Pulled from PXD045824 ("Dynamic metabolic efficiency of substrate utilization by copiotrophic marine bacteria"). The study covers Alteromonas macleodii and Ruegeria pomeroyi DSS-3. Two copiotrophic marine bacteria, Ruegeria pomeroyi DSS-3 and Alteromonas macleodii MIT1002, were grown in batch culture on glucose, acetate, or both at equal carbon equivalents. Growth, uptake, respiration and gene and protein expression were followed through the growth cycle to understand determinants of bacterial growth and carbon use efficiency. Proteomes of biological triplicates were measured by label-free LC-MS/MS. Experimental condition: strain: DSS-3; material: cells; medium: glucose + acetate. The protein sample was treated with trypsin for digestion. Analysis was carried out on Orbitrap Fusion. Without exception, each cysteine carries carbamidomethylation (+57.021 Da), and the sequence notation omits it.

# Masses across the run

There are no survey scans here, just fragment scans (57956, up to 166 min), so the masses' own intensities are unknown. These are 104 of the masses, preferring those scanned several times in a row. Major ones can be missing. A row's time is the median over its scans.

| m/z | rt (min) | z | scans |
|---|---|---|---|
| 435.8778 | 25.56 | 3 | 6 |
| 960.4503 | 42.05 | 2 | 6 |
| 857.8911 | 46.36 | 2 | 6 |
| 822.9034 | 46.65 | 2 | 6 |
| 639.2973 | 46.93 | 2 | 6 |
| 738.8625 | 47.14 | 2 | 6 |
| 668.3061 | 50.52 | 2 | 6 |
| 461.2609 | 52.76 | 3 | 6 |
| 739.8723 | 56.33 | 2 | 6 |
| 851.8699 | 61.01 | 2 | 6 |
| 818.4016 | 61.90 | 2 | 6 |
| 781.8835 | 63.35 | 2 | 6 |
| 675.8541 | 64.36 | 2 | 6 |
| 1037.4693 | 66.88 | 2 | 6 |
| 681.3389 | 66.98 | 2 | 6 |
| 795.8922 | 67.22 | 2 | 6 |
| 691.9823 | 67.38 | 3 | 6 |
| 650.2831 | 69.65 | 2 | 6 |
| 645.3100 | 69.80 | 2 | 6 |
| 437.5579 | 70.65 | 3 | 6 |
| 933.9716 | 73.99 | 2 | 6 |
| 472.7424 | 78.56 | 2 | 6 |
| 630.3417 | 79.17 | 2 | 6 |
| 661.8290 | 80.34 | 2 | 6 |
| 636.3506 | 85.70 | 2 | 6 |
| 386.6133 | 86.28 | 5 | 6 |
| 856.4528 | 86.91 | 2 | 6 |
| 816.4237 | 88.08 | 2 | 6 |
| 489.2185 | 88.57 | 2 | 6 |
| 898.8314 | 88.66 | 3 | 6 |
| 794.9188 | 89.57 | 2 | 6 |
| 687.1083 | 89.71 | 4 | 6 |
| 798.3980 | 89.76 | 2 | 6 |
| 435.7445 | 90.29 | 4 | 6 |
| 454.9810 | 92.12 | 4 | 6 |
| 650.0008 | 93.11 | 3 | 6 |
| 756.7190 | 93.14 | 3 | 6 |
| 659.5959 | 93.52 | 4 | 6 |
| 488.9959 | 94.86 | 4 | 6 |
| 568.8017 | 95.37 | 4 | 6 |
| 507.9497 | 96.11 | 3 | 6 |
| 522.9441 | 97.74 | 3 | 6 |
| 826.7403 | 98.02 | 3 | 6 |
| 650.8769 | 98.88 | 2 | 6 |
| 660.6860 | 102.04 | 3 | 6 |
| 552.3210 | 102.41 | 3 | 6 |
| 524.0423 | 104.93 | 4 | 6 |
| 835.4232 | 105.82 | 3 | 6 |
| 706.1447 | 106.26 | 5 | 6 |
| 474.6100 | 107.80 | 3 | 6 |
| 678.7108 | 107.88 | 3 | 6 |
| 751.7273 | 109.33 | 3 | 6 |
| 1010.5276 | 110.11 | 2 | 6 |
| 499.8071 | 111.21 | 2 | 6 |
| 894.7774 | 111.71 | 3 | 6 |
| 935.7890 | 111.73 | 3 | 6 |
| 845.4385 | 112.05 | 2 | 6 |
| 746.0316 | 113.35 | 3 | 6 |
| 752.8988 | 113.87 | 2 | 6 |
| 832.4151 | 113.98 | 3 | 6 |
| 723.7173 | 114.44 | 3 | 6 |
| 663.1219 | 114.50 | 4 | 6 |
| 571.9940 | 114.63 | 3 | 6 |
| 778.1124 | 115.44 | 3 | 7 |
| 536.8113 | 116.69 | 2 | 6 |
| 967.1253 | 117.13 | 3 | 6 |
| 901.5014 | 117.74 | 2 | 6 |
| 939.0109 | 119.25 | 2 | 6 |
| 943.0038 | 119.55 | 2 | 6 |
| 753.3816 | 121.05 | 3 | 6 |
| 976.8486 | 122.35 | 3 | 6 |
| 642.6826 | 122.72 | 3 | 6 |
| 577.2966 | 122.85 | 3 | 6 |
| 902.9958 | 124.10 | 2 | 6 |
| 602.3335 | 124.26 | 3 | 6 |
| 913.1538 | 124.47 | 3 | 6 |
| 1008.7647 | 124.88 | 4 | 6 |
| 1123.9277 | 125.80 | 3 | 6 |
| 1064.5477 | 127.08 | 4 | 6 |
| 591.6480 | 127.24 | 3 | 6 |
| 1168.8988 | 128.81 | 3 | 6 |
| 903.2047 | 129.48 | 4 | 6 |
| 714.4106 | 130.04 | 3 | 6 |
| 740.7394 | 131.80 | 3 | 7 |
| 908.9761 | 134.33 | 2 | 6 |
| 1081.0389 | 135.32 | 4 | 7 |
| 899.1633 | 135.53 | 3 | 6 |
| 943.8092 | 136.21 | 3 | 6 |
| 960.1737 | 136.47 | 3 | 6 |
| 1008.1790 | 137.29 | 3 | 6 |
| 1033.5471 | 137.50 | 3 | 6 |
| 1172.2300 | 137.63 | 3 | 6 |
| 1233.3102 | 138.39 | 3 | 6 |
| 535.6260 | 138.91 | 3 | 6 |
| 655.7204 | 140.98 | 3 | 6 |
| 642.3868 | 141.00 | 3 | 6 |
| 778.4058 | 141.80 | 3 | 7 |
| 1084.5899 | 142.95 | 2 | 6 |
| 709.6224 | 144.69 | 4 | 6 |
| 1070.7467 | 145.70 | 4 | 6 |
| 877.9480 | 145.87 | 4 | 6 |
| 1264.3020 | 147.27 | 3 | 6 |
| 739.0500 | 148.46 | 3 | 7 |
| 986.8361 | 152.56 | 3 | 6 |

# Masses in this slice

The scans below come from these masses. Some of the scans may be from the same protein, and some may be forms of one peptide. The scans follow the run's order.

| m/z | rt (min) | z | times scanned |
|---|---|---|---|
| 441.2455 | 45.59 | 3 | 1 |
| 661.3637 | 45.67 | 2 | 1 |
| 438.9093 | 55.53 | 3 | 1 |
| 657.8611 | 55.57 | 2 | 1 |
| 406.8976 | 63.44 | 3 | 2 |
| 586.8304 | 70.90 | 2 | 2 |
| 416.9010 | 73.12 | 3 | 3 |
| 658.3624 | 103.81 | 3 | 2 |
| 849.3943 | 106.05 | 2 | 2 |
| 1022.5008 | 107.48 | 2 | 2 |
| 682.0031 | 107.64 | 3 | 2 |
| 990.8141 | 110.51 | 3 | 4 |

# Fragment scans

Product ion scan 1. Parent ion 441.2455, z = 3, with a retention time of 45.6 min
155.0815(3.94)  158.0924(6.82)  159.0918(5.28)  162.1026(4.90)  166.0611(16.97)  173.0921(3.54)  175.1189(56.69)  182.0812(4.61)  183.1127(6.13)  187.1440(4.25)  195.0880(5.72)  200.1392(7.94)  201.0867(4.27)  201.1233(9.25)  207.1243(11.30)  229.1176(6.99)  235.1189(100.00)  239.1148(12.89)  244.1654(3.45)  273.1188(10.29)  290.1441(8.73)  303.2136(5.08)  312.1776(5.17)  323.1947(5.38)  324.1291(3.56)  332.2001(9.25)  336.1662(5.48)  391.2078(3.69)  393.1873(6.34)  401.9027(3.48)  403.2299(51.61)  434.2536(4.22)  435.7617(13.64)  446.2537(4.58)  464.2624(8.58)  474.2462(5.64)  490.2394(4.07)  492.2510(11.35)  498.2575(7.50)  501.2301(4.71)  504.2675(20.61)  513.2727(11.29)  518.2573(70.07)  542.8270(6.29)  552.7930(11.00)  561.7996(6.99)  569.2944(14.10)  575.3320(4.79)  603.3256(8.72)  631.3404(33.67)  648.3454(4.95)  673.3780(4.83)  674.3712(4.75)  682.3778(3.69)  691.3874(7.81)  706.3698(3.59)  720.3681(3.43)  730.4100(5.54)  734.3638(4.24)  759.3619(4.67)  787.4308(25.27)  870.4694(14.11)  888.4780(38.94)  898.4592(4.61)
ID: AKPHTGVIDLDR
Chance of being right: 99%
Annotation:
155.0815(3.94)[?]  158.0924(6.82)[y1-NH3]  159.0918(5.28)[?]  162.1026(4.90)[?]  166.0611(16.97)[?]  173.0921(3.54)[?]  175.1189(56.69)[y1]  182.0812(4.61)[?]  183.1127(6.13)[b2-NH3]  187.1440(4.25)[?]  195.0880(5.72)[?]  200.1392(7.94)[b2]  201.0867(4.27)[?]  201.1233(9.25)[ID-CO internal]  207.1243(11.30)[PH-CO internal]  229.1176(6.99)[ID internal]  235.1189(100.00)[PH internal]  239.1148(12.89)[HT internal]  244.1654(3.45)[?]  273.1188(10.29)[y2-NH3]  290.1441(8.73)[y2]  303.2136(5.08)[?]  312.1776(5.17)[?]  323.1947(5.38)[?]  324.1291(3.56)[?]  332.2001(9.25)[?]  336.1662(5.48)[PHT internal]  391.2078(3.69)[?]  393.1873(6.34)[PHTG internal]  401.9027(3.48)[?]  403.2299(51.61)[y3]  434.2536(4.22)[b4]  435.7617(13.64)[?]  446.2537(4.58)[?]  464.2624(8.58)[KPHT internal]  474.2462(5.64)[?]  490.2394(4.07)[?]  492.2510(11.35)[?]  498.2575(7.50)[?]  501.2301(4.71)[y4-NH3]  504.2675(20.61)[y9-H2O^2]  513.2727(11.29)[y9^2]  518.2573(70.07)[y4]  542.8270(6.29)[?]  552.7930(11.00)[y10-H2O^2]  561.7996(6.99)[y10^2]  569.2944(14.10)[?]  575.3320(4.79)[?]  603.3256(8.72)[?]  631.3404(33.67)[y5]  648.3454(4.95)[?]  673.3780(4.83)[b7-H2O]  674.3712(4.75)[?]  682.3778(3.69)[?]  691.3874(7.81)[b7]  706.3698(3.59)[?]  720.3681(3.43)[?]  730.4100(5.54)[y6]  734.3638(4.24)[?]  759.3619(4.67)[?]  787.4308(25.27)[y7]  870.4694(14.11)[y8-H2O]  888.4780(38.94)[y8]  898.4592(4.61)[?]

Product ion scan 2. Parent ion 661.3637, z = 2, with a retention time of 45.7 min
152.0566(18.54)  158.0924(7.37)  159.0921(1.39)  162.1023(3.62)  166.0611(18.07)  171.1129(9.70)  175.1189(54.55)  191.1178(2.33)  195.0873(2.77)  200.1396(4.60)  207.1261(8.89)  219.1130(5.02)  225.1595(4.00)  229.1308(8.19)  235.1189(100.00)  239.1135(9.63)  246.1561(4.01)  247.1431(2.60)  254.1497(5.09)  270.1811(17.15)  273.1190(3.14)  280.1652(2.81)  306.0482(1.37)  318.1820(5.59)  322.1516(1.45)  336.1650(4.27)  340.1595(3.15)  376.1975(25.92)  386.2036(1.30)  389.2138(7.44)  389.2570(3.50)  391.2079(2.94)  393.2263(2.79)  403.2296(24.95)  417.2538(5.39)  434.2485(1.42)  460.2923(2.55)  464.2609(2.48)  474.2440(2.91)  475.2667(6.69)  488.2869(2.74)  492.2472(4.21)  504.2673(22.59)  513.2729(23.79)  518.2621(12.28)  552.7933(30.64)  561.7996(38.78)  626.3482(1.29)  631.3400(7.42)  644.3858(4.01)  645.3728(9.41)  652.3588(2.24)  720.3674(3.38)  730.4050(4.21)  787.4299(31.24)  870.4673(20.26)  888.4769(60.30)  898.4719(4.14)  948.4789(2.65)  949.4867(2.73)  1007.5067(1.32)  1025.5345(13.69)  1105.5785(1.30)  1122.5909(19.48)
Same neutral mass as scan 1, in a different charge state and at about the same time. The peaks in common include that scan's y3, y4, y5, y6, y7, y8, y9^2 and y10^2.
ID: AKPHTGVIDLDR
Chance of being right: 99%
Annotation:
152.0566(18.54)[?]  158.0924(7.37)[y1-NH3]  159.0921(1.39)[?]  162.1023(3.62)[?]  166.0611(18.07)[?]  171.1129(9.70)[?]  175.1189(54.55)[y1]  191.1178(2.33)[?]  195.0873(2.77)[?]  200.1396(4.60)[b2]  207.1261(8.89)[PH-CO internal]  219.1130(5.02)[?]  225.1595(4.00)[?]  229.1308(8.19)[?]  235.1189(100.00)[PH internal]  239.1135(9.63)[HT internal]  246.1561(4.01)[?]  247.1431(2.60)[?]  254.1497(5.09)[?]  270.1811(17.15)[GVI internal]  273.1190(3.14)[y2-NH3]  280.1652(2.81)[b3-NH3]  306.0482(1.37)[?]  318.1820(5.59)[?]  322.1516(1.45)[?]  336.1650(4.27)[PHT internal]  340.1595(3.15)[?]  376.1975(25.92)[?]  386.2036(1.30)[y3-NH3]  389.2138(7.44)[?]  389.2570(3.50)[?]  391.2079(2.94)[?]  393.2263(2.79)[?]  403.2296(24.95)[y3]  417.2538(5.39)[?]  434.2485(1.42)[b4]  460.2923(2.55)[?]  464.2609(2.48)[KPHT internal]  474.2440(2.91)[?]  475.2667(6.69)[?]  488.2869(2.74)[?]  492.2472(4.21)[?]  504.2673(22.59)[y9-H2O^2]  513.2729(23.79)[y9^2]  518.2621(12.28)[y4]  552.7933(30.64)[y10-H2O^2]  561.7996(38.78)[y10^2]  626.3482(1.29)[?]  631.3400(7.42)[y5]  644.3858(4.01)[?]  645.3728(9.41)[?]  652.3588(2.24)[p-H2O^2]  720.3674(3.38)[?]  730.4050(4.21)[y6]  787.4299(31.24)[y7]  870.4673(20.26)[y8-H2O]  888.4769(60.30)[y8]  898.4719(4.14)[?]  948.4789(2.65)[?]  949.4867(2.73)[?]  1007.5067(1.32)[?]  1025.5345(13.69)[y9]  1105.5785(1.30)[?]  1122.5909(19.48)[y10]

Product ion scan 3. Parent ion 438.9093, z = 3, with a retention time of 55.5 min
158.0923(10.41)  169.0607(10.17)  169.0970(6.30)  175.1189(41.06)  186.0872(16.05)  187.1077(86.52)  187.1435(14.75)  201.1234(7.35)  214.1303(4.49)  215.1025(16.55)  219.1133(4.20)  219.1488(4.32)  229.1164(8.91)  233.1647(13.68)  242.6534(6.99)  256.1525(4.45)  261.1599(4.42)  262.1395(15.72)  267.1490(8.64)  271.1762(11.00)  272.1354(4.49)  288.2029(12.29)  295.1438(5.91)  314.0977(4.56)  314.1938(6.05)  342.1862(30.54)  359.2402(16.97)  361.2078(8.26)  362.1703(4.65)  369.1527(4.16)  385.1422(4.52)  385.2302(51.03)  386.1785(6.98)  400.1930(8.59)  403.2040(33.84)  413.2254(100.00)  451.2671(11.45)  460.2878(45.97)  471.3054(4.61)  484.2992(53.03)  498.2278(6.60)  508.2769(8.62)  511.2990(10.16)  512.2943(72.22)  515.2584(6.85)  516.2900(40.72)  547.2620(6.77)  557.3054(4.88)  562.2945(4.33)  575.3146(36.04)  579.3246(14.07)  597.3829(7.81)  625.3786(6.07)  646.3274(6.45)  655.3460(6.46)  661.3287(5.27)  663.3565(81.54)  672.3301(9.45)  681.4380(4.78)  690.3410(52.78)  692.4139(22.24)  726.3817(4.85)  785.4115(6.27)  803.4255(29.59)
ID: RGQAVLDDTALR
Chance of being right: 99%
Annotation:
158.0923(10.41)[y1-NH3]  169.0607(10.17)[?]  169.0970(6.30)[?]  175.1189(41.06)[y1]  186.0872(16.05)[GQ internal]  187.1077(86.52)[?]  187.1435(14.75)[?]  201.1234(7.35)[LD-CO internal]  214.1303(4.49)[b2]  215.1025(16.55)[?]  219.1133(4.20)[?]  219.1488(4.32)[?]  229.1164(8.91)[LD internal]  233.1647(13.68)[?]  242.6534(6.99)[?]  256.1525(4.45)[?]  261.1599(4.42)[?]  262.1395(15.72)[?]  267.1490(8.64)[?]  271.1762(11.00)[y2-NH3]  272.1354(4.49)[?]  288.2029(12.29)[y2]  295.1438(5.91)[?]  314.0977(4.56)[?]  314.1938(6.05)[a3]  342.1862(30.54)[b3]  359.2402(16.97)[y3]  361.2078(8.26)[?]  362.1703(4.65)[?]  369.1527(4.16)[?]  385.1422(4.52)[?]  385.2302(51.03)[a4]  386.1785(6.98)[?]  400.1930(8.59)[?]  403.2040(33.84)[?]  413.2254(100.00)[b4]  451.2671(11.45)[?]  460.2878(45.97)[y4]  471.3054(4.61)[?]  484.2992(53.03)[a5]  498.2278(6.60)[?]  508.2769(8.62)[?]  511.2990(10.16)[?]  512.2943(72.22)[b5]  515.2584(6.85)[?]  516.2900(40.72)[?]  547.2620(6.77)[?]  557.3054(4.88)[y5-H2O]  562.2945(4.33)[b11-NH3^2]  575.3146(36.04)[y5]  579.3246(14.07)[?]  597.3829(7.81)[a6]  625.3786(6.07)[b6]  646.3274(6.45)[?]  655.3460(6.46)[?]  661.3287(5.27)[?]  663.3565(81.54)[?]  672.3301(9.45)[y6-H2O]  681.4380(4.78)[?]  690.3410(52.78)[y6]  692.4139(22.24)[?]  726.3817(4.85)[?]  785.4115(6.27)[y7-H2O]  803.4255(29.59)[y7]

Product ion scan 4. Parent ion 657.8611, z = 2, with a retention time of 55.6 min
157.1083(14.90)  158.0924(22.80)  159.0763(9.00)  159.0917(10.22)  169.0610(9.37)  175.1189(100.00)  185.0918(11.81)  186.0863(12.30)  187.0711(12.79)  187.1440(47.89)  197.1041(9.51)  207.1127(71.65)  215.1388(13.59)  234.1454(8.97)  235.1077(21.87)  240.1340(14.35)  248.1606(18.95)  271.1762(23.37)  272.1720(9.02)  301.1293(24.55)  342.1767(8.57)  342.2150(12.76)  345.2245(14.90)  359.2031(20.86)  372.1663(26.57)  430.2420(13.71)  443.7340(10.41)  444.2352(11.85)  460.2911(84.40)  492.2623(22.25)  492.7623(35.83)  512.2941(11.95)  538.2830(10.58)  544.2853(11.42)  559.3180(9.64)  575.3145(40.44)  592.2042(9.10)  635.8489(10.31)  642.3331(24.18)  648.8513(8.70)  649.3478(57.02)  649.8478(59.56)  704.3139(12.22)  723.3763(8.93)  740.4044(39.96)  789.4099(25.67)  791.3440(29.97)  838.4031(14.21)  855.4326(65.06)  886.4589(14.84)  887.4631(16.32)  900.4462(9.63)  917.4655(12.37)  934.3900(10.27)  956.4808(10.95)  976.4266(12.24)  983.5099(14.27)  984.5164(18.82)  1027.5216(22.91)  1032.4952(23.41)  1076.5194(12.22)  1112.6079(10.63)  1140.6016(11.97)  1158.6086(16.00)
Same neutral mass as scan 3, at another charge and at about the same time. The peaks in common include that scan's b5, y1, y4 and y5.
ID: RGQAVLDDTALR
Chance of being right: 99%
Annotation:
157.1083(14.90)[y1-H2O]  158.0924(22.80)[y1-NH3]  159.0763(9.00)[?]  159.0917(10.22)[?]  169.0610(9.37)[?]  175.1189(100.00)[y1]  185.0918(11.81)[?]  186.0863(12.30)[GQ internal]  187.0711(12.79)[?]  187.1440(47.89)[?]  197.1041(9.51)[b2-NH3]  207.1127(71.65)[?]  215.1388(13.59)[?]  234.1454(8.97)[?]  235.1077(21.87)[?]  240.1340(14.35)[?]  248.1606(18.95)[?]  271.1762(23.37)[y2-NH3]  272.1720(9.02)[?]  301.1293(24.55)[?]  342.1767(8.57)[?]  342.2150(12.76)[y3-NH3]  345.2245(14.90)[?]  359.2031(20.86)[?]  372.1663(26.57)[?]  430.2420(13.71)[?]  443.7340(10.41)[?]  444.2352(11.85)[?]  460.2911(84.40)[y4]  492.2623(22.25)[?]  492.7623(35.83)[?]  512.2941(11.95)[b5]  538.2830(10.58)[?]  544.2853(11.42)[?]  559.3180(9.64)[?]  575.3145(40.44)[y5]  592.2042(9.10)[?]  635.8489(10.31)[?]  642.3331(24.18)[?]  648.8513(8.70)[p-H2O^2]  649.3478(57.02)[p-NH3^2]  649.8478(59.56)[p-NH3^2+i]  704.3139(12.22)[?]  723.3763(8.93)[b7-NH3]  740.4044(39.96)[b7]  789.4099(25.67)[?]  791.3440(29.97)[?]  838.4031(14.21)[b8-NH3]  855.4326(65.06)[b8]  886.4589(14.84)[?]  887.4631(16.32)[?]  900.4462(9.63)[?]  917.4655(12.37)[?]  934.3900(10.27)[?]  956.4808(10.95)[b9]  976.4266(12.24)[?]  983.5099(14.27)[?]  984.5164(18.82)[?]  1027.5216(22.91)[b10]  1032.4952(23.41)[?]  1076.5194(12.22)[?]  1112.6079(10.63)[a11]  1140.6016(11.97)[b11]  1158.6086(16.00)[y11]
Probable co-eluting peptide: GVLHMMNNTGQSCNAPSR [z=3] - y3 359.2031, y4 430.2420, b5 538.2830, y5 544.2853, y6 704.3139, y7 791.3440, y9 976.4266

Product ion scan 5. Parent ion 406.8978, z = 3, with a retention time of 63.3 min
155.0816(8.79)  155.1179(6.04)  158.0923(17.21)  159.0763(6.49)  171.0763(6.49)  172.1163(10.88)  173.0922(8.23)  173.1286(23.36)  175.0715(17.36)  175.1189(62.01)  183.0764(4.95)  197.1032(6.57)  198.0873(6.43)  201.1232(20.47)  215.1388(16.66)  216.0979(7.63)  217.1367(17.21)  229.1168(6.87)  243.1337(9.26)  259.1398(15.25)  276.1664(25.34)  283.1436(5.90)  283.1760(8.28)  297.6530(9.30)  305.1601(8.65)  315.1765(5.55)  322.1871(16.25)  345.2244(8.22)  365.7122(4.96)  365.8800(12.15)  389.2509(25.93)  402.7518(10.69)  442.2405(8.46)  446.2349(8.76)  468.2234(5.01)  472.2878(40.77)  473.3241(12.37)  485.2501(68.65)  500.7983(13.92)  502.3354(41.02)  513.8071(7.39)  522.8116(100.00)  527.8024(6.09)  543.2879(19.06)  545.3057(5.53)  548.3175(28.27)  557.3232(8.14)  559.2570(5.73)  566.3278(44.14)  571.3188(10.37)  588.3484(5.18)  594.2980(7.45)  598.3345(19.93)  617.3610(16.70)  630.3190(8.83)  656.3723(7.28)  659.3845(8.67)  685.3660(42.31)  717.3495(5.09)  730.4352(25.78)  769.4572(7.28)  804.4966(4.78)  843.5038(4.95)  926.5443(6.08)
ID: SSTGRLDLLTR
Chance of being right: 99%
Annotation:
155.0816(8.79)[?]  155.1179(6.04)[?]  158.0923(17.21)[y1-NH3]  159.0763(6.49)[TG internal]  171.0763(6.49)[?]  172.1163(10.88)[?]  173.0922(8.23)[?]  173.1286(23.36)[?]  175.0715(17.36)[b2]  175.1189(62.01)[y1]  183.0764(4.95)[?]  197.1032(6.57)[?]  198.0873(6.43)[?]  201.1232(20.47)[LD-CO internal]  215.1388(16.66)[LT internal]  216.0979(7.63)[?]  217.1367(17.21)[?]  229.1168(6.87)[LD internal]  243.1337(9.26)[?]  259.1398(15.25)[y2-NH3]  276.1664(25.34)[y2]  283.1436(5.90)[?]  283.1760(8.28)[?]  297.6530(9.30)[?]  305.1601(8.65)[?]  315.1765(5.55)[TGR internal]  322.1871(16.25)[?]  345.2244(8.22)[?]  365.7122(4.96)[?]  365.8800(12.15)[?]  389.2509(25.93)[y3]  402.7518(10.69)[?]  442.2405(8.46)[GRLD internal]  446.2349(8.76)[?]  468.2234(5.01)[?]  472.2878(40.77)[y8^2]  473.3241(12.37)[?]  485.2501(68.65)[?]  500.7983(13.92)[?]  502.3354(41.02)[y4]  513.8071(7.39)[y9-H2O^2]  522.8116(100.00)[y9^2]  527.8024(6.09)[?]  543.2879(19.06)[?]  545.3057(5.53)[?]  548.3175(28.27)[?]  557.3232(8.14)[y10-H2O^2]  559.2570(5.73)[?]  566.3278(44.14)[y10^2]  571.3188(10.37)[?]  588.3484(5.18)[?]  594.2980(7.45)[?]  598.3345(19.93)[?]  617.3610(16.70)[y5]  630.3190(8.83)[?]  656.3723(7.28)[?]  659.3845(8.67)[?]  685.3660(42.31)[?]  717.3495(5.09)[b7]  730.4352(25.78)[?]  769.4572(7.28)[?]  804.4966(4.78)[?]  843.5038(4.95)[?]  926.5443(6.08)[y8-NH3]
Probable co-eluting peptide: MIELAADKGIR [z=3] - y3 345.2244, y5 588.3484, y6 659.3845, y8 843.5038

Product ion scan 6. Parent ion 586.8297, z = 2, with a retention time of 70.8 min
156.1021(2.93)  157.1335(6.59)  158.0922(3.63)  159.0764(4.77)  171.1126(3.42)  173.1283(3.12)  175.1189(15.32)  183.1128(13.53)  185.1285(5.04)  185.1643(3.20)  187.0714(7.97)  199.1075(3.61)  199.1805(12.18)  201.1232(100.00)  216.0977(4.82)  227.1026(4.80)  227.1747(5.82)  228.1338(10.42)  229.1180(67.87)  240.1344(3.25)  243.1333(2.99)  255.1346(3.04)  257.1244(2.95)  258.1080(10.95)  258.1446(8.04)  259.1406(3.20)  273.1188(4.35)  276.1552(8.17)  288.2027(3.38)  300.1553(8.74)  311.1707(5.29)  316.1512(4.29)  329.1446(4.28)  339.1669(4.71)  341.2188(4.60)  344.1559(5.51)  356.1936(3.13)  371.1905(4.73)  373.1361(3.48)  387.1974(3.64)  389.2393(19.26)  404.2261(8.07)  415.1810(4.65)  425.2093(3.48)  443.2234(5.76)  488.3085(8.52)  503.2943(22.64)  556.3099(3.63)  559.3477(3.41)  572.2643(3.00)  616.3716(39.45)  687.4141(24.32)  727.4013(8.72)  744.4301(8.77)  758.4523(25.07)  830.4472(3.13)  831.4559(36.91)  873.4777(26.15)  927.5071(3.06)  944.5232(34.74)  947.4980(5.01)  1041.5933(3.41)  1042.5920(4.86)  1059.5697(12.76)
ID: IDISQGAVLEK
Chance of being right: 50%
Not ruled out: IDLSQGAVLEK (prob. 50%)
Annotation (top candidate):
156.1021(2.93)[?]  157.1335(6.59)[?]  158.0922(3.63)[?]  159.0764(4.77)[?]  171.1126(3.42)[AV internal]  173.1283(3.12)[?]  175.1189(15.32)[?]  183.1128(13.53)[?]  185.1285(5.04)[?]  185.1643(3.20)[?]  187.0714(7.97)[?]  199.1075(3.61)[?]  199.1805(12.18)[?]  201.1232(100.00)[a2]  216.0977(4.82)[SQ internal]  227.1026(4.80)[?]  227.1747(5.82)[?]  228.1338(10.42)[GAV internal]  229.1180(67.87)[b2]  240.1344(3.25)[?]  243.1333(2.99)[LE internal]  255.1346(3.04)[?]  257.1244(2.95)[QGA internal]  258.1080(10.95)[?]  258.1446(8.04)[y2-H2O]  259.1406(3.20)[?]  273.1188(4.35)[SQG internal]  276.1552(8.17)[y2]  288.2027(3.38)[?]  300.1553(8.74)[?]  311.1707(5.29)[?]  316.1512(4.29)[DIS internal]  329.1446(4.28)[?]  339.1669(4.71)[?]  341.2188(4.60)[GAVL internal]  344.1559(5.51)[SQGA internal]  356.1936(3.13)[QGAV internal]  371.1905(4.73)[?]  373.1361(3.48)[?]  387.1974(3.64)[?]  389.2393(19.26)[y3]  404.2261(8.07)[?]  415.1810(4.65)[?]  425.2093(3.48)[?]  443.2234(5.76)[?]  488.3085(8.52)[y4]  503.2943(22.64)[?]  556.3099(3.63)[?]  559.3477(3.41)[y5]  572.2643(3.00)[?]  616.3716(39.45)[y6]  687.4141(24.32)[?]  727.4013(8.72)[y7-NH3]  744.4301(8.77)[y7]  758.4523(25.07)[?]  830.4472(3.13)[?]  831.4559(36.91)[y8]  873.4777(26.15)[?]  927.5071(3.06)[y9-NH3]  944.5232(34.74)[?]  947.4980(5.01)[?]  1041.5933(3.41)[?]  1042.5920(4.86)[?]  1059.5697(12.76)[y10]
Probable co-eluting peptide: DLADAAIVQTR [z=2] - y1 175.1189, b3 300.1553, y3 404.2261, b4 415.1810, y4 503.2943, y6 687.4141, y7 758.4523, y8 873.4777

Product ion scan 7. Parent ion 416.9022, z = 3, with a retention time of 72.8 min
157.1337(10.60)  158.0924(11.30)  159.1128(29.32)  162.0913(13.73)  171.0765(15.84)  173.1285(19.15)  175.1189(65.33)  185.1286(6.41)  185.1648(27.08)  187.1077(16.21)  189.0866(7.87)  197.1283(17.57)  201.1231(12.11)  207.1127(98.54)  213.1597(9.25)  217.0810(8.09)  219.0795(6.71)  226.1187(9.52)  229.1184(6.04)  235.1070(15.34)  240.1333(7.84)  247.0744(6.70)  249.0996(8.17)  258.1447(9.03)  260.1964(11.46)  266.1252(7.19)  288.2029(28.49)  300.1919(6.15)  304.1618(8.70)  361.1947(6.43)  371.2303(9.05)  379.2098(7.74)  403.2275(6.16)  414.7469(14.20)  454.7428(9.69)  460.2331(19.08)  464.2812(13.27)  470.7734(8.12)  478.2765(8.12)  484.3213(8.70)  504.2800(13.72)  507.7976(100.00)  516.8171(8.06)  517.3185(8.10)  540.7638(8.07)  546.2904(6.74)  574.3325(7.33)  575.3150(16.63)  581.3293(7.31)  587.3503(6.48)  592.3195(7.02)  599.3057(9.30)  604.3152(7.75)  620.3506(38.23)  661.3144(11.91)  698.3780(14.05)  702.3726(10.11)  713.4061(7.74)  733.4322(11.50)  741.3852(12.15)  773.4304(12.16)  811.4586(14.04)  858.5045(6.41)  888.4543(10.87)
ID: SFSVLVRPGMR
Chance of being right: 99%
Annotation:
157.1337(10.60)[?]  158.0924(11.30)[y1-NH3]  159.1128(29.32)[?]  162.0913(13.73)[?]  171.0765(15.84)[?]  173.1285(19.15)[?]  175.1189(65.33)[y1]  185.1286(6.41)[?]  185.1648(27.08)[?]  187.1077(16.21)[?]  189.0866(7.87)[?]  197.1283(17.57)[?]  201.1231(12.11)[?]  207.1127(98.54)[a2]  213.1597(9.25)[?]  217.0810(8.09)[?]  219.0795(6.71)[?]  226.1187(9.52)[?]  229.1184(6.04)[?]  235.1070(15.34)[b2]  240.1333(7.84)[?]  247.0744(6.70)[?]  249.0996(8.17)[?]  258.1447(9.03)[?]  260.1964(11.46)[?]  266.1252(7.19)[?]  288.2029(28.49)[?]  300.1919(6.15)[SVL internal]  304.1618(8.70)[?]  361.1947(6.43)[?]  371.2303(9.05)[?]  379.2098(7.74)[?]  403.2275(6.16)[?]  414.7469(14.20)[y7^2]  454.7428(9.69)[?]  460.2331(19.08)[y4]  464.2812(13.27)[y8^2]  470.7734(8.12)[?]  478.2765(8.12)[?]  484.3213(8.70)[?]  504.2800(13.72)[?]  507.7976(100.00)[y9^2]  516.8171(8.06)[?]  517.3185(8.10)[?]  540.7638(8.07)[?]  546.2904(6.74)[?]  574.3325(7.33)[?]  575.3150(16.63)[?]  581.3293(7.31)[y10^2]  587.3503(6.48)[?]  592.3195(7.02)[?]  599.3057(9.30)[y5-NH3]  604.3152(7.75)[?]  620.3506(38.23)[?]  661.3144(11.91)[?]  698.3780(14.05)[y6-NH3]  702.3726(10.11)[?]  713.4061(7.74)[?]  733.4322(11.50)[?]  741.3852(12.15)[?]  773.4304(12.16)[?]  811.4586(14.04)[y7-NH3]  858.5045(6.41)[?]  888.4543(10.87)[?]

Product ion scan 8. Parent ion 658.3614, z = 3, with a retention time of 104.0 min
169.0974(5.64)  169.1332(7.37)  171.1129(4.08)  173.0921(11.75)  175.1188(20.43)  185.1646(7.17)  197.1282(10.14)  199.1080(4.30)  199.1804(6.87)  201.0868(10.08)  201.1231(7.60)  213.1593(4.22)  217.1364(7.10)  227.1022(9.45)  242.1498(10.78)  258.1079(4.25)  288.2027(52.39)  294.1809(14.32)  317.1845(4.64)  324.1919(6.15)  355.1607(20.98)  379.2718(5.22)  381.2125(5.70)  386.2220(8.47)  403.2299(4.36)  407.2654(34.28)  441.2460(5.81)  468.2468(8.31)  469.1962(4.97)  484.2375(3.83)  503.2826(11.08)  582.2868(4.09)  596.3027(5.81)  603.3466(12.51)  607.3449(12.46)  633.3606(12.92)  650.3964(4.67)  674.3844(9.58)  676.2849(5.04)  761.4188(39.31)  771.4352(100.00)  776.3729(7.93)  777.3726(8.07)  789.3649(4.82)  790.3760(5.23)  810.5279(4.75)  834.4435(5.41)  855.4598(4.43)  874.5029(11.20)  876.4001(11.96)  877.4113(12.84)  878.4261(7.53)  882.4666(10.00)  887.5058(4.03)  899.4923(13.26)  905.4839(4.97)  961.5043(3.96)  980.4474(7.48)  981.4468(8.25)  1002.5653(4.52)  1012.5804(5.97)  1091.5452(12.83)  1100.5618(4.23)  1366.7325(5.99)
ID: AEPPVLPEQIQPASLDLR
Chance of being right: 99%
Annotation:
169.0974(5.64)[PA internal]  169.1332(7.37)[PV-CO internal]  171.1129(4.08)[?]  173.0921(11.75)[a2]  175.1188(20.43)[y1]  185.1646(7.17)[VL-CO internal]  197.1282(10.14)[PV internal]  199.1080(4.30)[EP-CO internal]  199.1804(6.87)[?]  201.0868(10.08)[b2]  201.1231(7.60)[SL internal]  213.1593(4.22)[VL internal]  217.1364(7.10)[?]  227.1022(9.45)[EP internal]  242.1498(10.78)[QI internal]  258.1079(4.25)[EQ internal]  288.2027(52.39)[y2]  294.1809(14.32)[PPV internal]  317.1845(4.64)[?]  324.1919(6.15)[?]  355.1607(20.98)[PEQ internal]  379.2718(5.22)[?]  381.2125(5.70)[?]  386.2220(8.47)[y7^2]  403.2299(4.36)[y3]  407.2654(34.28)[PPVL internal]  441.2460(5.81)[y8-H2O^2]  468.2468(8.31)[LPEQ internal]  469.1962(4.97)[?]  484.2375(3.83)[PASLD internal]  503.2826(11.08)[?]  582.2868(4.09)[?]  596.3027(5.81)[PEQIQ internal]  603.3466(12.51)[y5]  607.3449(12.46)[b6]  633.3606(12.92)[PPVLPE internal]  650.3964(4.67)[?]  674.3844(9.58)[y6]  676.2849(5.04)[?]  761.4188(39.31)[?]  771.4352(100.00)[y7]  776.3729(7.93)[?]  777.3726(8.07)[?]  789.3649(4.82)[?]  790.3760(5.23)[?]  810.5279(4.75)[?]  834.4435(5.41)[?]  855.4598(4.43)[?]  874.5029(11.20)[?]  876.4001(11.96)[?]  877.4113(12.84)[?]  878.4261(7.53)[?]  882.4666(10.00)[y8-NH3]  887.5058(4.03)[?]  899.4923(13.26)[y8]  905.4839(4.97)[?]  961.5043(3.96)[b9]  980.4474(7.48)[?]  981.4468(8.25)[?]  1002.5653(4.52)[?]  1012.5804(5.97)[y9]  1091.5452(12.83)[?]  1100.5618(4.23)[?]  1366.7325(5.99)[y12]

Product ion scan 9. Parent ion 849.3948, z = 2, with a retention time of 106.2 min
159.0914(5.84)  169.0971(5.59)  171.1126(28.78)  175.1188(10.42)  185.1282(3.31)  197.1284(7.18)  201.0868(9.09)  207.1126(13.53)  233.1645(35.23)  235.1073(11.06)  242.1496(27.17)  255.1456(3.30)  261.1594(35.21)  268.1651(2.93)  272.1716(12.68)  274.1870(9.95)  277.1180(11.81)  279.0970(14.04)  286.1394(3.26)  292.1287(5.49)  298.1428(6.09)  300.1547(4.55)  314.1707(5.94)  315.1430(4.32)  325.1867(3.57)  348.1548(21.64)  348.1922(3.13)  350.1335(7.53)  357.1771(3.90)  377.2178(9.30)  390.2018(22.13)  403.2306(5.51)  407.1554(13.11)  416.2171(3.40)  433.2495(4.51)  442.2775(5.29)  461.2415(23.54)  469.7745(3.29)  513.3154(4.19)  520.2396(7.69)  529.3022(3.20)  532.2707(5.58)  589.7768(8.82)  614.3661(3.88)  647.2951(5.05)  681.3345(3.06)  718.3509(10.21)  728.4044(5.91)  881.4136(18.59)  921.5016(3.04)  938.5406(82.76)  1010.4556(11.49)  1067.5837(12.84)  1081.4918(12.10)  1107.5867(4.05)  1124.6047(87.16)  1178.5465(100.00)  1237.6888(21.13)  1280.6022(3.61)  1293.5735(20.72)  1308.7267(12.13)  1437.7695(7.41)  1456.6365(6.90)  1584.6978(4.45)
ID: IGAYDPAEYWEEVR
Chance of being right: 99%
Annotation:
159.0914(5.84)[imm W]  169.0971(5.59)[?]  171.1126(28.78)[b2]  175.1188(10.42)[y1]  185.1282(3.31)[?]  197.1284(7.18)[?]  201.0868(9.09)[?]  207.1126(13.53)[?]  233.1645(35.23)[?]  235.1073(11.06)[?]  242.1496(27.17)[b3]  255.1456(3.30)[?]  261.1594(35.21)[?]  268.1651(2.93)[?]  272.1716(12.68)[?]  274.1870(9.95)[y2]  277.1180(11.81)[?]  279.0970(14.04)[?]  286.1394(3.26)[?]  292.1287(5.49)[GAY internal]  298.1428(6.09)[?]  300.1547(4.55)[?]  314.1707(5.94)[?]  315.1430(4.32)[?]  325.1867(3.57)[?]  348.1548(21.64)[?]  348.1922(3.13)[?]  350.1335(7.53)[AYD internal]  357.1771(3.90)[?]  377.2178(9.30)[?]  390.2018(22.13)[?]  403.2306(5.51)[y3]  407.1554(13.11)[GAYD internal]  416.2171(3.40)[?]  433.2495(4.51)[?]  442.2775(5.29)[?]  461.2415(23.54)[?]  469.7745(3.29)[?]  513.3154(4.19)[?]  520.2396(7.69)[b5]  529.3022(3.20)[?]  532.2707(5.58)[y4]  589.7768(8.82)[y9^2]  614.3661(3.88)[?]  647.2951(5.05)[y10^2]  681.3345(3.06)[?]  718.3509(10.21)[y5]  728.4044(5.91)[?]  881.4136(18.59)[y6]  921.5016(3.04)[?]  938.5406(82.76)[?]  1010.4556(11.49)[y7]  1067.5837(12.84)[?]  1081.4918(12.10)[y8]  1107.5867(4.05)[?]  1124.6047(87.16)[?]  1178.5465(100.00)[y9]  1237.6888(21.13)[?]  1280.6022(3.61)[?]  1293.5735(20.72)[y10]  1308.7267(12.13)[?]  1437.7695(7.41)[?]  1456.6365(6.90)[y11]  1584.6978(4.45)[y13]
Probable co-eluting peptide: LFEAIGEPLNTAGLPR [z=2] - b2 261.1594, y2 272.1716, b3 390.2018, y4 442.2775, b4 461.2415, y5 513.3154, y7 728.4044, y9 938.5406, y10 1067.5837, y11 1124.6047, y12 1237.6888, y13 1308.7267, y14 1437.7695

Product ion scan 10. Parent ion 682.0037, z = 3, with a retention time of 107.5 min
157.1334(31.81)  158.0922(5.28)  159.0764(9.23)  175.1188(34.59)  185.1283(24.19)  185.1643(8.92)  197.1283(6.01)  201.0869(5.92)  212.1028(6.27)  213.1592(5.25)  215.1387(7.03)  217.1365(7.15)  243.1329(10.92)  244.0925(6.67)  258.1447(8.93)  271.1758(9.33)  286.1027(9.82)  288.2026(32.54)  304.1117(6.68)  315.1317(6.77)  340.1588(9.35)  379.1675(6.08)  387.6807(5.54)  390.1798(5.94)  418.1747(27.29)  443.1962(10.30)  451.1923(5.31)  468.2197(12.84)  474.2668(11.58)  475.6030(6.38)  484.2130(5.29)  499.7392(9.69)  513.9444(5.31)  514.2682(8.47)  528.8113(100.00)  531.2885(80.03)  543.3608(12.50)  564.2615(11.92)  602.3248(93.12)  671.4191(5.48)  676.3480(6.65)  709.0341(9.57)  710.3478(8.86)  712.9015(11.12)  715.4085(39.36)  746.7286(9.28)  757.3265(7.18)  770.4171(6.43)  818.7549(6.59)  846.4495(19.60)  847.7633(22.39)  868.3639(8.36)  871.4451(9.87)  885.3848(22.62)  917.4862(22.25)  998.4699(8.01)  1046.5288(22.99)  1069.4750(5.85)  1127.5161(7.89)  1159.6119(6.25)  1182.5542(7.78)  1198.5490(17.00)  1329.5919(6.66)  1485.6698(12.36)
ID: TGVCPNQQIEAMIAGGEIR
Chance of being right: 99%
Annotation:
157.1334(31.81)[IA-CO internal]  158.0922(5.28)[y1-NH3]  159.0764(9.23)[b2]  175.1188(34.59)[y1]  185.1283(24.19)[IA internal]  185.1643(8.92)[?]  197.1283(6.01)[?]  201.0869(5.92)[EA internal]  212.1028(6.27)[PN internal]  213.1592(5.25)[?]  215.1387(7.03)[IE-CO internal]  217.1365(7.15)[?]  243.1329(10.92)[IE internal]  244.0925(6.67)[GGE internal]  258.1447(8.93)[b3]  271.1758(9.33)[y2-NH3]  286.1027(9.82)[?]  288.2026(32.54)[y2]  304.1117(6.68)[?]  315.1317(6.77)[AGGE internal]  340.1588(9.35)[PNQ internal]  379.1675(6.08)[?]  387.6807(5.54)[?]  390.1798(5.94)[a4]  418.1747(27.29)[b4]  443.1962(10.30)[?]  451.1923(5.31)[?]  468.2197(12.84)[PNQQ internal]  474.2668(11.58)[y4]  475.6030(6.38)[?]  484.2130(5.29)[?]  499.7392(9.69)[?]  513.9444(5.31)[?]  514.2682(8.47)[?]  528.8113(100.00)[?]  531.2885(80.03)[y5]  543.3608(12.50)[?]  564.2615(11.92)[?]  602.3248(93.12)[y6]  671.4191(5.48)[?]  676.3480(6.65)[?]  709.0341(9.57)[?]  710.3478(8.86)[PNQQIE internal]  712.9015(11.12)[?]  715.4085(39.36)[y7]  746.7286(9.28)[?]  757.3265(7.18)[b7]  770.4171(6.43)[?]  818.7549(6.59)[?]  846.4495(19.60)[y8]  847.7633(22.39)[?]  868.3639(8.36)[b8-NH3]  871.4451(9.87)[?]  885.3848(22.62)[b8]  917.4862(22.25)[y9]  998.4699(8.01)[b9]  1046.5288(22.99)[y10]  1069.4750(5.85)[?]  1127.5161(7.89)[b10]  1159.6119(6.25)[y11]  1182.5542(7.78)[?]  1198.5490(17.00)[b11]  1329.5919(6.66)[b12]  1485.6698(12.36)[?]

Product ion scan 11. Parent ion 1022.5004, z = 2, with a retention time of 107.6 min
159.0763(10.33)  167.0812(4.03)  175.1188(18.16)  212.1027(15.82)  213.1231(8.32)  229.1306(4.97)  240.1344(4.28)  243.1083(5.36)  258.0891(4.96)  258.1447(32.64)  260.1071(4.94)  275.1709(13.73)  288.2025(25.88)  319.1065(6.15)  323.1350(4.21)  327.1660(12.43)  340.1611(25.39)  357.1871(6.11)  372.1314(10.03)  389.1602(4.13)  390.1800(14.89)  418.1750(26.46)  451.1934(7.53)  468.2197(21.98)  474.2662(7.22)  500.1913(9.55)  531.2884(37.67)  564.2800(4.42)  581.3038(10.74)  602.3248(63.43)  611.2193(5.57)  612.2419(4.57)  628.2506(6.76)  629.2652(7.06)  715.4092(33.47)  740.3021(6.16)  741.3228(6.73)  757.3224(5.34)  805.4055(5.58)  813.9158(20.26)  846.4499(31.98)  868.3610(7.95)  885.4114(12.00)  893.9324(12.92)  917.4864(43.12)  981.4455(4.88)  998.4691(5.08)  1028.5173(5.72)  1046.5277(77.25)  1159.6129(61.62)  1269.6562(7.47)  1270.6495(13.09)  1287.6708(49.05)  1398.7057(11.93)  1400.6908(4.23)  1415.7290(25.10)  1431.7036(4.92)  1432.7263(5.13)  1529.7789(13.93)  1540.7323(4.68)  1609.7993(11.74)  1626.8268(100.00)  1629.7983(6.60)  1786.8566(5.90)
The same neutral mass as scan 10, at another charge and at about the same time. Recurring here: that scan's y4, y5, y6, y7, y8, y9, y10 and y11.
ID: TGVCPNQQIEAMIAGGEIR
Chance of being right: 99%
Annotation:
159.0763(10.33)[b2]  167.0812(4.03)[?]  175.1188(18.16)[y1]  212.1027(15.82)[PN internal]  213.1231(8.32)[?]  229.1306(4.97)[?]  240.1344(4.28)[b3-H2O]  243.1083(5.36)[NQ internal]  258.0891(4.96)[CP internal]  258.1447(32.64)[b3]  260.1071(4.94)[VC internal]  275.1709(13.73)[?]  288.2025(25.88)[y2]  319.1065(6.15)[?]  323.1350(4.21)[?]  327.1660(12.43)[?]  340.1611(25.39)[PNQ internal]  357.1871(6.11)[?]  372.1314(10.03)[CPN internal]  389.1602(4.13)[?]  390.1800(14.89)[a4]  418.1750(26.46)[b4]  451.1934(7.53)[?]  468.2197(21.98)[PNQQ internal]  474.2662(7.22)[y4]  500.1913(9.55)[CPNQ internal]  531.2884(37.67)[y5]  564.2800(4.42)[?]  581.3038(10.74)[PNQQI internal]  602.3248(63.43)[y6]  611.2193(5.57)[?]  612.2419(4.57)[b6-NH3]  628.2506(6.76)[?]  629.2652(7.06)[b6]  715.4092(33.47)[y7]  740.3021(6.16)[b7-NH3]  741.3228(6.73)[?]  757.3224(5.34)[b7]  805.4055(5.58)[y15-NH3^2]  813.9158(20.26)[y15^2]  846.4499(31.98)[y8]  868.3610(7.95)[b8-NH3]  885.4114(12.00)[y16-NH3^2]  893.9324(12.92)[y16^2]  917.4864(43.12)[y9]  981.4455(4.88)[b9-NH3]  998.4691(5.08)[b9]  1028.5173(5.72)[y10-H2O]  1046.5277(77.25)[y10]  1159.6129(61.62)[y11]  1269.6562(7.47)[y12-H2O]  1270.6495(13.09)[y12-NH3]  1287.6708(49.05)[y12]  1398.7057(11.93)[y13-NH3]  1400.6908(4.23)[?]  1415.7290(25.10)[y13]  1431.7036(4.92)[?]  1432.7263(5.13)[?]  1529.7789(13.93)[y14]  1540.7323(4.68)[?]  1609.7993(11.74)[y15-NH3]  1626.8268(100.00)[y15]  1629.7983(6.60)[?]  1786.8566(5.90)[y16]

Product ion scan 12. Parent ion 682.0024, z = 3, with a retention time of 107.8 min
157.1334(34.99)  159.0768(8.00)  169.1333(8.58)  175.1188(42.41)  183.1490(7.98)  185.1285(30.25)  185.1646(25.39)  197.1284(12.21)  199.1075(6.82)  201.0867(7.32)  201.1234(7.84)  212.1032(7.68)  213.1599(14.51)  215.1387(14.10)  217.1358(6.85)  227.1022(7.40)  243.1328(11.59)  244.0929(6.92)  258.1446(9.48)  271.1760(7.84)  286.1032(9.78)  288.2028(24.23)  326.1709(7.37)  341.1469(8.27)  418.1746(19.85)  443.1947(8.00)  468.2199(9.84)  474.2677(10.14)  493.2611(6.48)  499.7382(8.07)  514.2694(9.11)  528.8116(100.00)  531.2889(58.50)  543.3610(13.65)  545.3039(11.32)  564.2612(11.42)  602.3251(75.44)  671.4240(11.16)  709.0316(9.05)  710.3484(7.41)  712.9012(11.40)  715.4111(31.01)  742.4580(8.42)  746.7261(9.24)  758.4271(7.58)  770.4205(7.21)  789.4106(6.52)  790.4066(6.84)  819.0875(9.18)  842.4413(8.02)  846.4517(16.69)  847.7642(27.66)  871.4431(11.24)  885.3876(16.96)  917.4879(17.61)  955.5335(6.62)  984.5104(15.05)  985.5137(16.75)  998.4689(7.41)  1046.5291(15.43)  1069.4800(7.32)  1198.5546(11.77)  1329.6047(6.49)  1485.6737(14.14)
The same neutral mass as scan 11, at another charge and at about the same time. Recurring here: that scan's y2, y4, y5, y6, y7, y8, y9 and y10.
ID: TGVCPNQQIEAMIAGGEIR
Chance of being right: 99%
Annotation:
157.1334(34.99)[?]  159.0768(8.00)[b2]  169.1333(8.58)[?]  175.1188(42.41)[y1]  183.1490(7.98)[?]  185.1285(30.25)[?]  185.1646(25.39)[?]  197.1284(12.21)[?]  199.1075(6.82)[?]  201.0867(7.32)[?]  201.1234(7.84)[?]  212.1032(7.68)[?]  213.1599(14.51)[?]  215.1387(14.10)[?]  217.1358(6.85)[?]  227.1022(7.40)[?]  243.1328(11.59)[?]  244.0929(6.92)[GGE internal]  258.1446(9.48)[b3]  271.1760(7.84)[y2-NH3]  286.1032(9.78)[?]  288.2028(24.23)[y2]  326.1709(7.37)[?]  341.1469(8.27)[?]  418.1746(19.85)[b4]  443.1947(8.00)[?]  468.2199(9.84)[PNQQ internal]  474.2677(10.14)[y4]  493.2611(6.48)[?]  499.7382(8.07)[?]  514.2694(9.11)[?]  528.8116(100.00)[?]  531.2889(58.50)[y5]  543.3610(13.65)[?]  545.3039(11.32)[?]  564.2612(11.42)[?]  602.3251(75.44)[y6]  671.4240(11.16)[?]  709.0316(9.05)[?]  710.3484(7.41)[PNQQIE internal]  712.9012(11.40)[?]  715.4111(31.01)[y7]  742.4580(8.42)[?]  746.7261(9.24)[?]  758.4271(7.58)[?]  770.4205(7.21)[?]  789.4106(6.52)[?]  790.4066(6.84)[?]  819.0875(9.18)[?]  842.4413(8.02)[?]  846.4517(16.69)[y8]  847.7642(27.66)[?]  871.4431(11.24)[?]  885.3876(16.96)[b8]  917.4879(17.61)[y9]  955.5335(6.62)[?]  984.5104(15.05)[?]  985.5137(16.75)[?]  998.4689(7.41)[b9]  1046.5291(15.43)[y10]  1069.4800(7.32)[?]  1198.5546(11.77)[b11]  1329.6047(6.49)[?]  1485.6737(14.14)[?]

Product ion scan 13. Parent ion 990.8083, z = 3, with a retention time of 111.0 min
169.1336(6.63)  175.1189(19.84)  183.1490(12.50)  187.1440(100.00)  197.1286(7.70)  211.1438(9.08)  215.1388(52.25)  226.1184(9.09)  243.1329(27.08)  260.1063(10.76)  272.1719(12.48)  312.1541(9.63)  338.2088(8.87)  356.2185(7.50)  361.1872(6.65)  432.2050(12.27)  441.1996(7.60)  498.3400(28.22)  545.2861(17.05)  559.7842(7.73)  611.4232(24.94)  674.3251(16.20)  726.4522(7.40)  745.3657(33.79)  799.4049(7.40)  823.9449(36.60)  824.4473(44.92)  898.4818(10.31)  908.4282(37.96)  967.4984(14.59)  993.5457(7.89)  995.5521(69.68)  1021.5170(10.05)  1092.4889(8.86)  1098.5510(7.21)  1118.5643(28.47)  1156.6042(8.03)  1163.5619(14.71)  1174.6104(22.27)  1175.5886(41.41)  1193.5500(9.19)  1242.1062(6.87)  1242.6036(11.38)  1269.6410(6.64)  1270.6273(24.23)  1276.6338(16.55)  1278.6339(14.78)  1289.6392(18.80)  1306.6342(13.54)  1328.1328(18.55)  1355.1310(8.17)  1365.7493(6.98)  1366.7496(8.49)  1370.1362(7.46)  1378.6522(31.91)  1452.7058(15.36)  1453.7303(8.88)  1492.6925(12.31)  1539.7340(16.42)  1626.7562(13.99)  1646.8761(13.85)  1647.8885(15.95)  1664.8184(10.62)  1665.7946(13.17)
ID: TITDGGTEFDRIPAGYTGPLYAEICPR
Chance of being right: 90%
Annotation:
169.1336(6.63)[?]  175.1189(19.84)[y1]  183.1490(12.50)[IP-CO internal]  187.1440(100.00)[a2]  197.1286(7.70)[b2-H2O]  211.1438(9.08)[IP internal]  215.1388(52.25)[b2]  226.1184(9.09)[PAG internal]  243.1329(27.08)[EI internal]  260.1063(10.76)[?]  272.1719(12.48)[y2]  312.1541(9.63)[?]  338.2088(8.87)[?]  356.2185(7.50)[?]  361.1872(6.65)[?]  432.2050(12.27)[y3]  441.1996(7.60)[?]  498.3400(28.22)[?]  545.2861(17.05)[y4]  559.7842(7.73)[y9^2]  611.4232(24.94)[?]  674.3251(16.20)[y5]  726.4522(7.40)[?]  745.3657(33.79)[y6]  799.4049(7.40)[?]  823.9449(36.60)[?]  824.4473(44.92)[?]  898.4818(10.31)[?]  908.4282(37.96)[y7]  967.4984(14.59)[y17^2]  993.5457(7.89)[?]  995.5521(69.68)[?]  1021.5170(10.05)[y8]  1092.4889(8.86)[?]  1098.5510(7.21)[y19^2]  1118.5643(28.47)[y9]  1156.6042(8.03)[?]  1163.5619(14.71)[?]  1174.6104(22.27)[?]  1175.5886(41.41)[y10]  1193.5500(9.19)[b11]  1242.1062(6.87)[y22^2]  1242.6036(11.38)[y22^2+i]  1269.6410(6.64)[?]  1270.6273(24.23)[y23^2]  1276.6338(16.55)[y11]  1278.6339(14.78)[a12]  1289.6392(18.80)[?]  1306.6342(13.54)[b12]  1328.1328(18.55)[y24^2]  1355.1310(8.17)[?]  1365.7493(6.98)[?]  1366.7496(8.49)[?]  1370.1362(7.46)[y25-NH3^2]  1378.6522(31.91)[y25^2]  1452.7058(15.36)[?]  1453.7303(8.88)[?]  1492.6925(12.31)[?]  1539.7340(16.42)[?]  1626.7562(13.99)[?]  1646.8761(13.85)[?]  1647.8885(15.95)[?]  1664.8184(10.62)[y15]  1665.7946(13.17)[?]

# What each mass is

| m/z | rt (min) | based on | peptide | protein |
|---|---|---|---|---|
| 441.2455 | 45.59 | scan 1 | AKPHTGVIDLDR | 2''-deoxycytidine 5''-triphosphate deaminase-like protein (Q5LQJ2) |
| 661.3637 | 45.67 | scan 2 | AKPHTGVIDLDR | 2''-deoxycytidine 5''-triphosphate deaminase-like protein (Q5LQJ2) |
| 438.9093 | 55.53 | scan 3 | RGQAVLDDTALR | 2''-deoxycytidine 5''-triphosphate deaminase-like protein (Q5LQJ2) |
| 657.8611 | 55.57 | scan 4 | RGQAVLDDTALR | 2''-deoxycytidine 5''-triphosphate deaminase-like protein (Q5LQJ2) |
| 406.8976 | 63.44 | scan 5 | SSTGRLDLLTR | 2''-deoxycytidine 5''-triphosphate deaminase-like protein (Q5LQJ2) |
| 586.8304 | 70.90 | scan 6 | IDISQGAVLEK (I or L uncertain) | 2''-deoxycytidine 5''-triphosphate deaminase-like protein (Q5LQJ2) |
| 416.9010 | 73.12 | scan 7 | SFSVLVRPGMR | 2''-deoxycytidine 5''-triphosphate deaminase-like protein (Q5LQJ2) |
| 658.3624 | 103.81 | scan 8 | AEPPVLPEQIQPASLDLR | 2''-deoxycytidine 5''-triphosphate deaminase-like protein (Q5LQJ2) |
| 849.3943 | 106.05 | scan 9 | IGAYDPAEYWEEVR | 2''-deoxycytidine 5''-triphosphate deaminase-like protein (Q5LQJ2) |
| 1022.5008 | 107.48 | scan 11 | TGVCPNQQIEAMIAGGEIR | 2''-deoxycytidine 5''-triphosphate deaminase-like protein (Q5LQJ2) |
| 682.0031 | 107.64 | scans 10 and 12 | TGVCPNQQIEAMIAGGEIR | 2''-deoxycytidine 5''-triphosphate deaminase-like protein (Q5LQJ2) |
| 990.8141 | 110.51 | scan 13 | TITDGGTEFDRIPAGYTGPLYAEICPR | 2''-deoxycytidine 5''-triphosphate deaminase-like protein (Q5LQJ2) |

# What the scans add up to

- Scans 1, 2, 3, 4, 5, 6, 7, 8, 9, 10, 11, 12 and 13: 9 peptides of 2''-deoxycytidine 5''-triphosphate deaminase-like protein (SPO2498, Q5LQJ2). These scans cover residues 2-38, 70-80, 106-154, 162-173 and 210-235 of its 359 residues.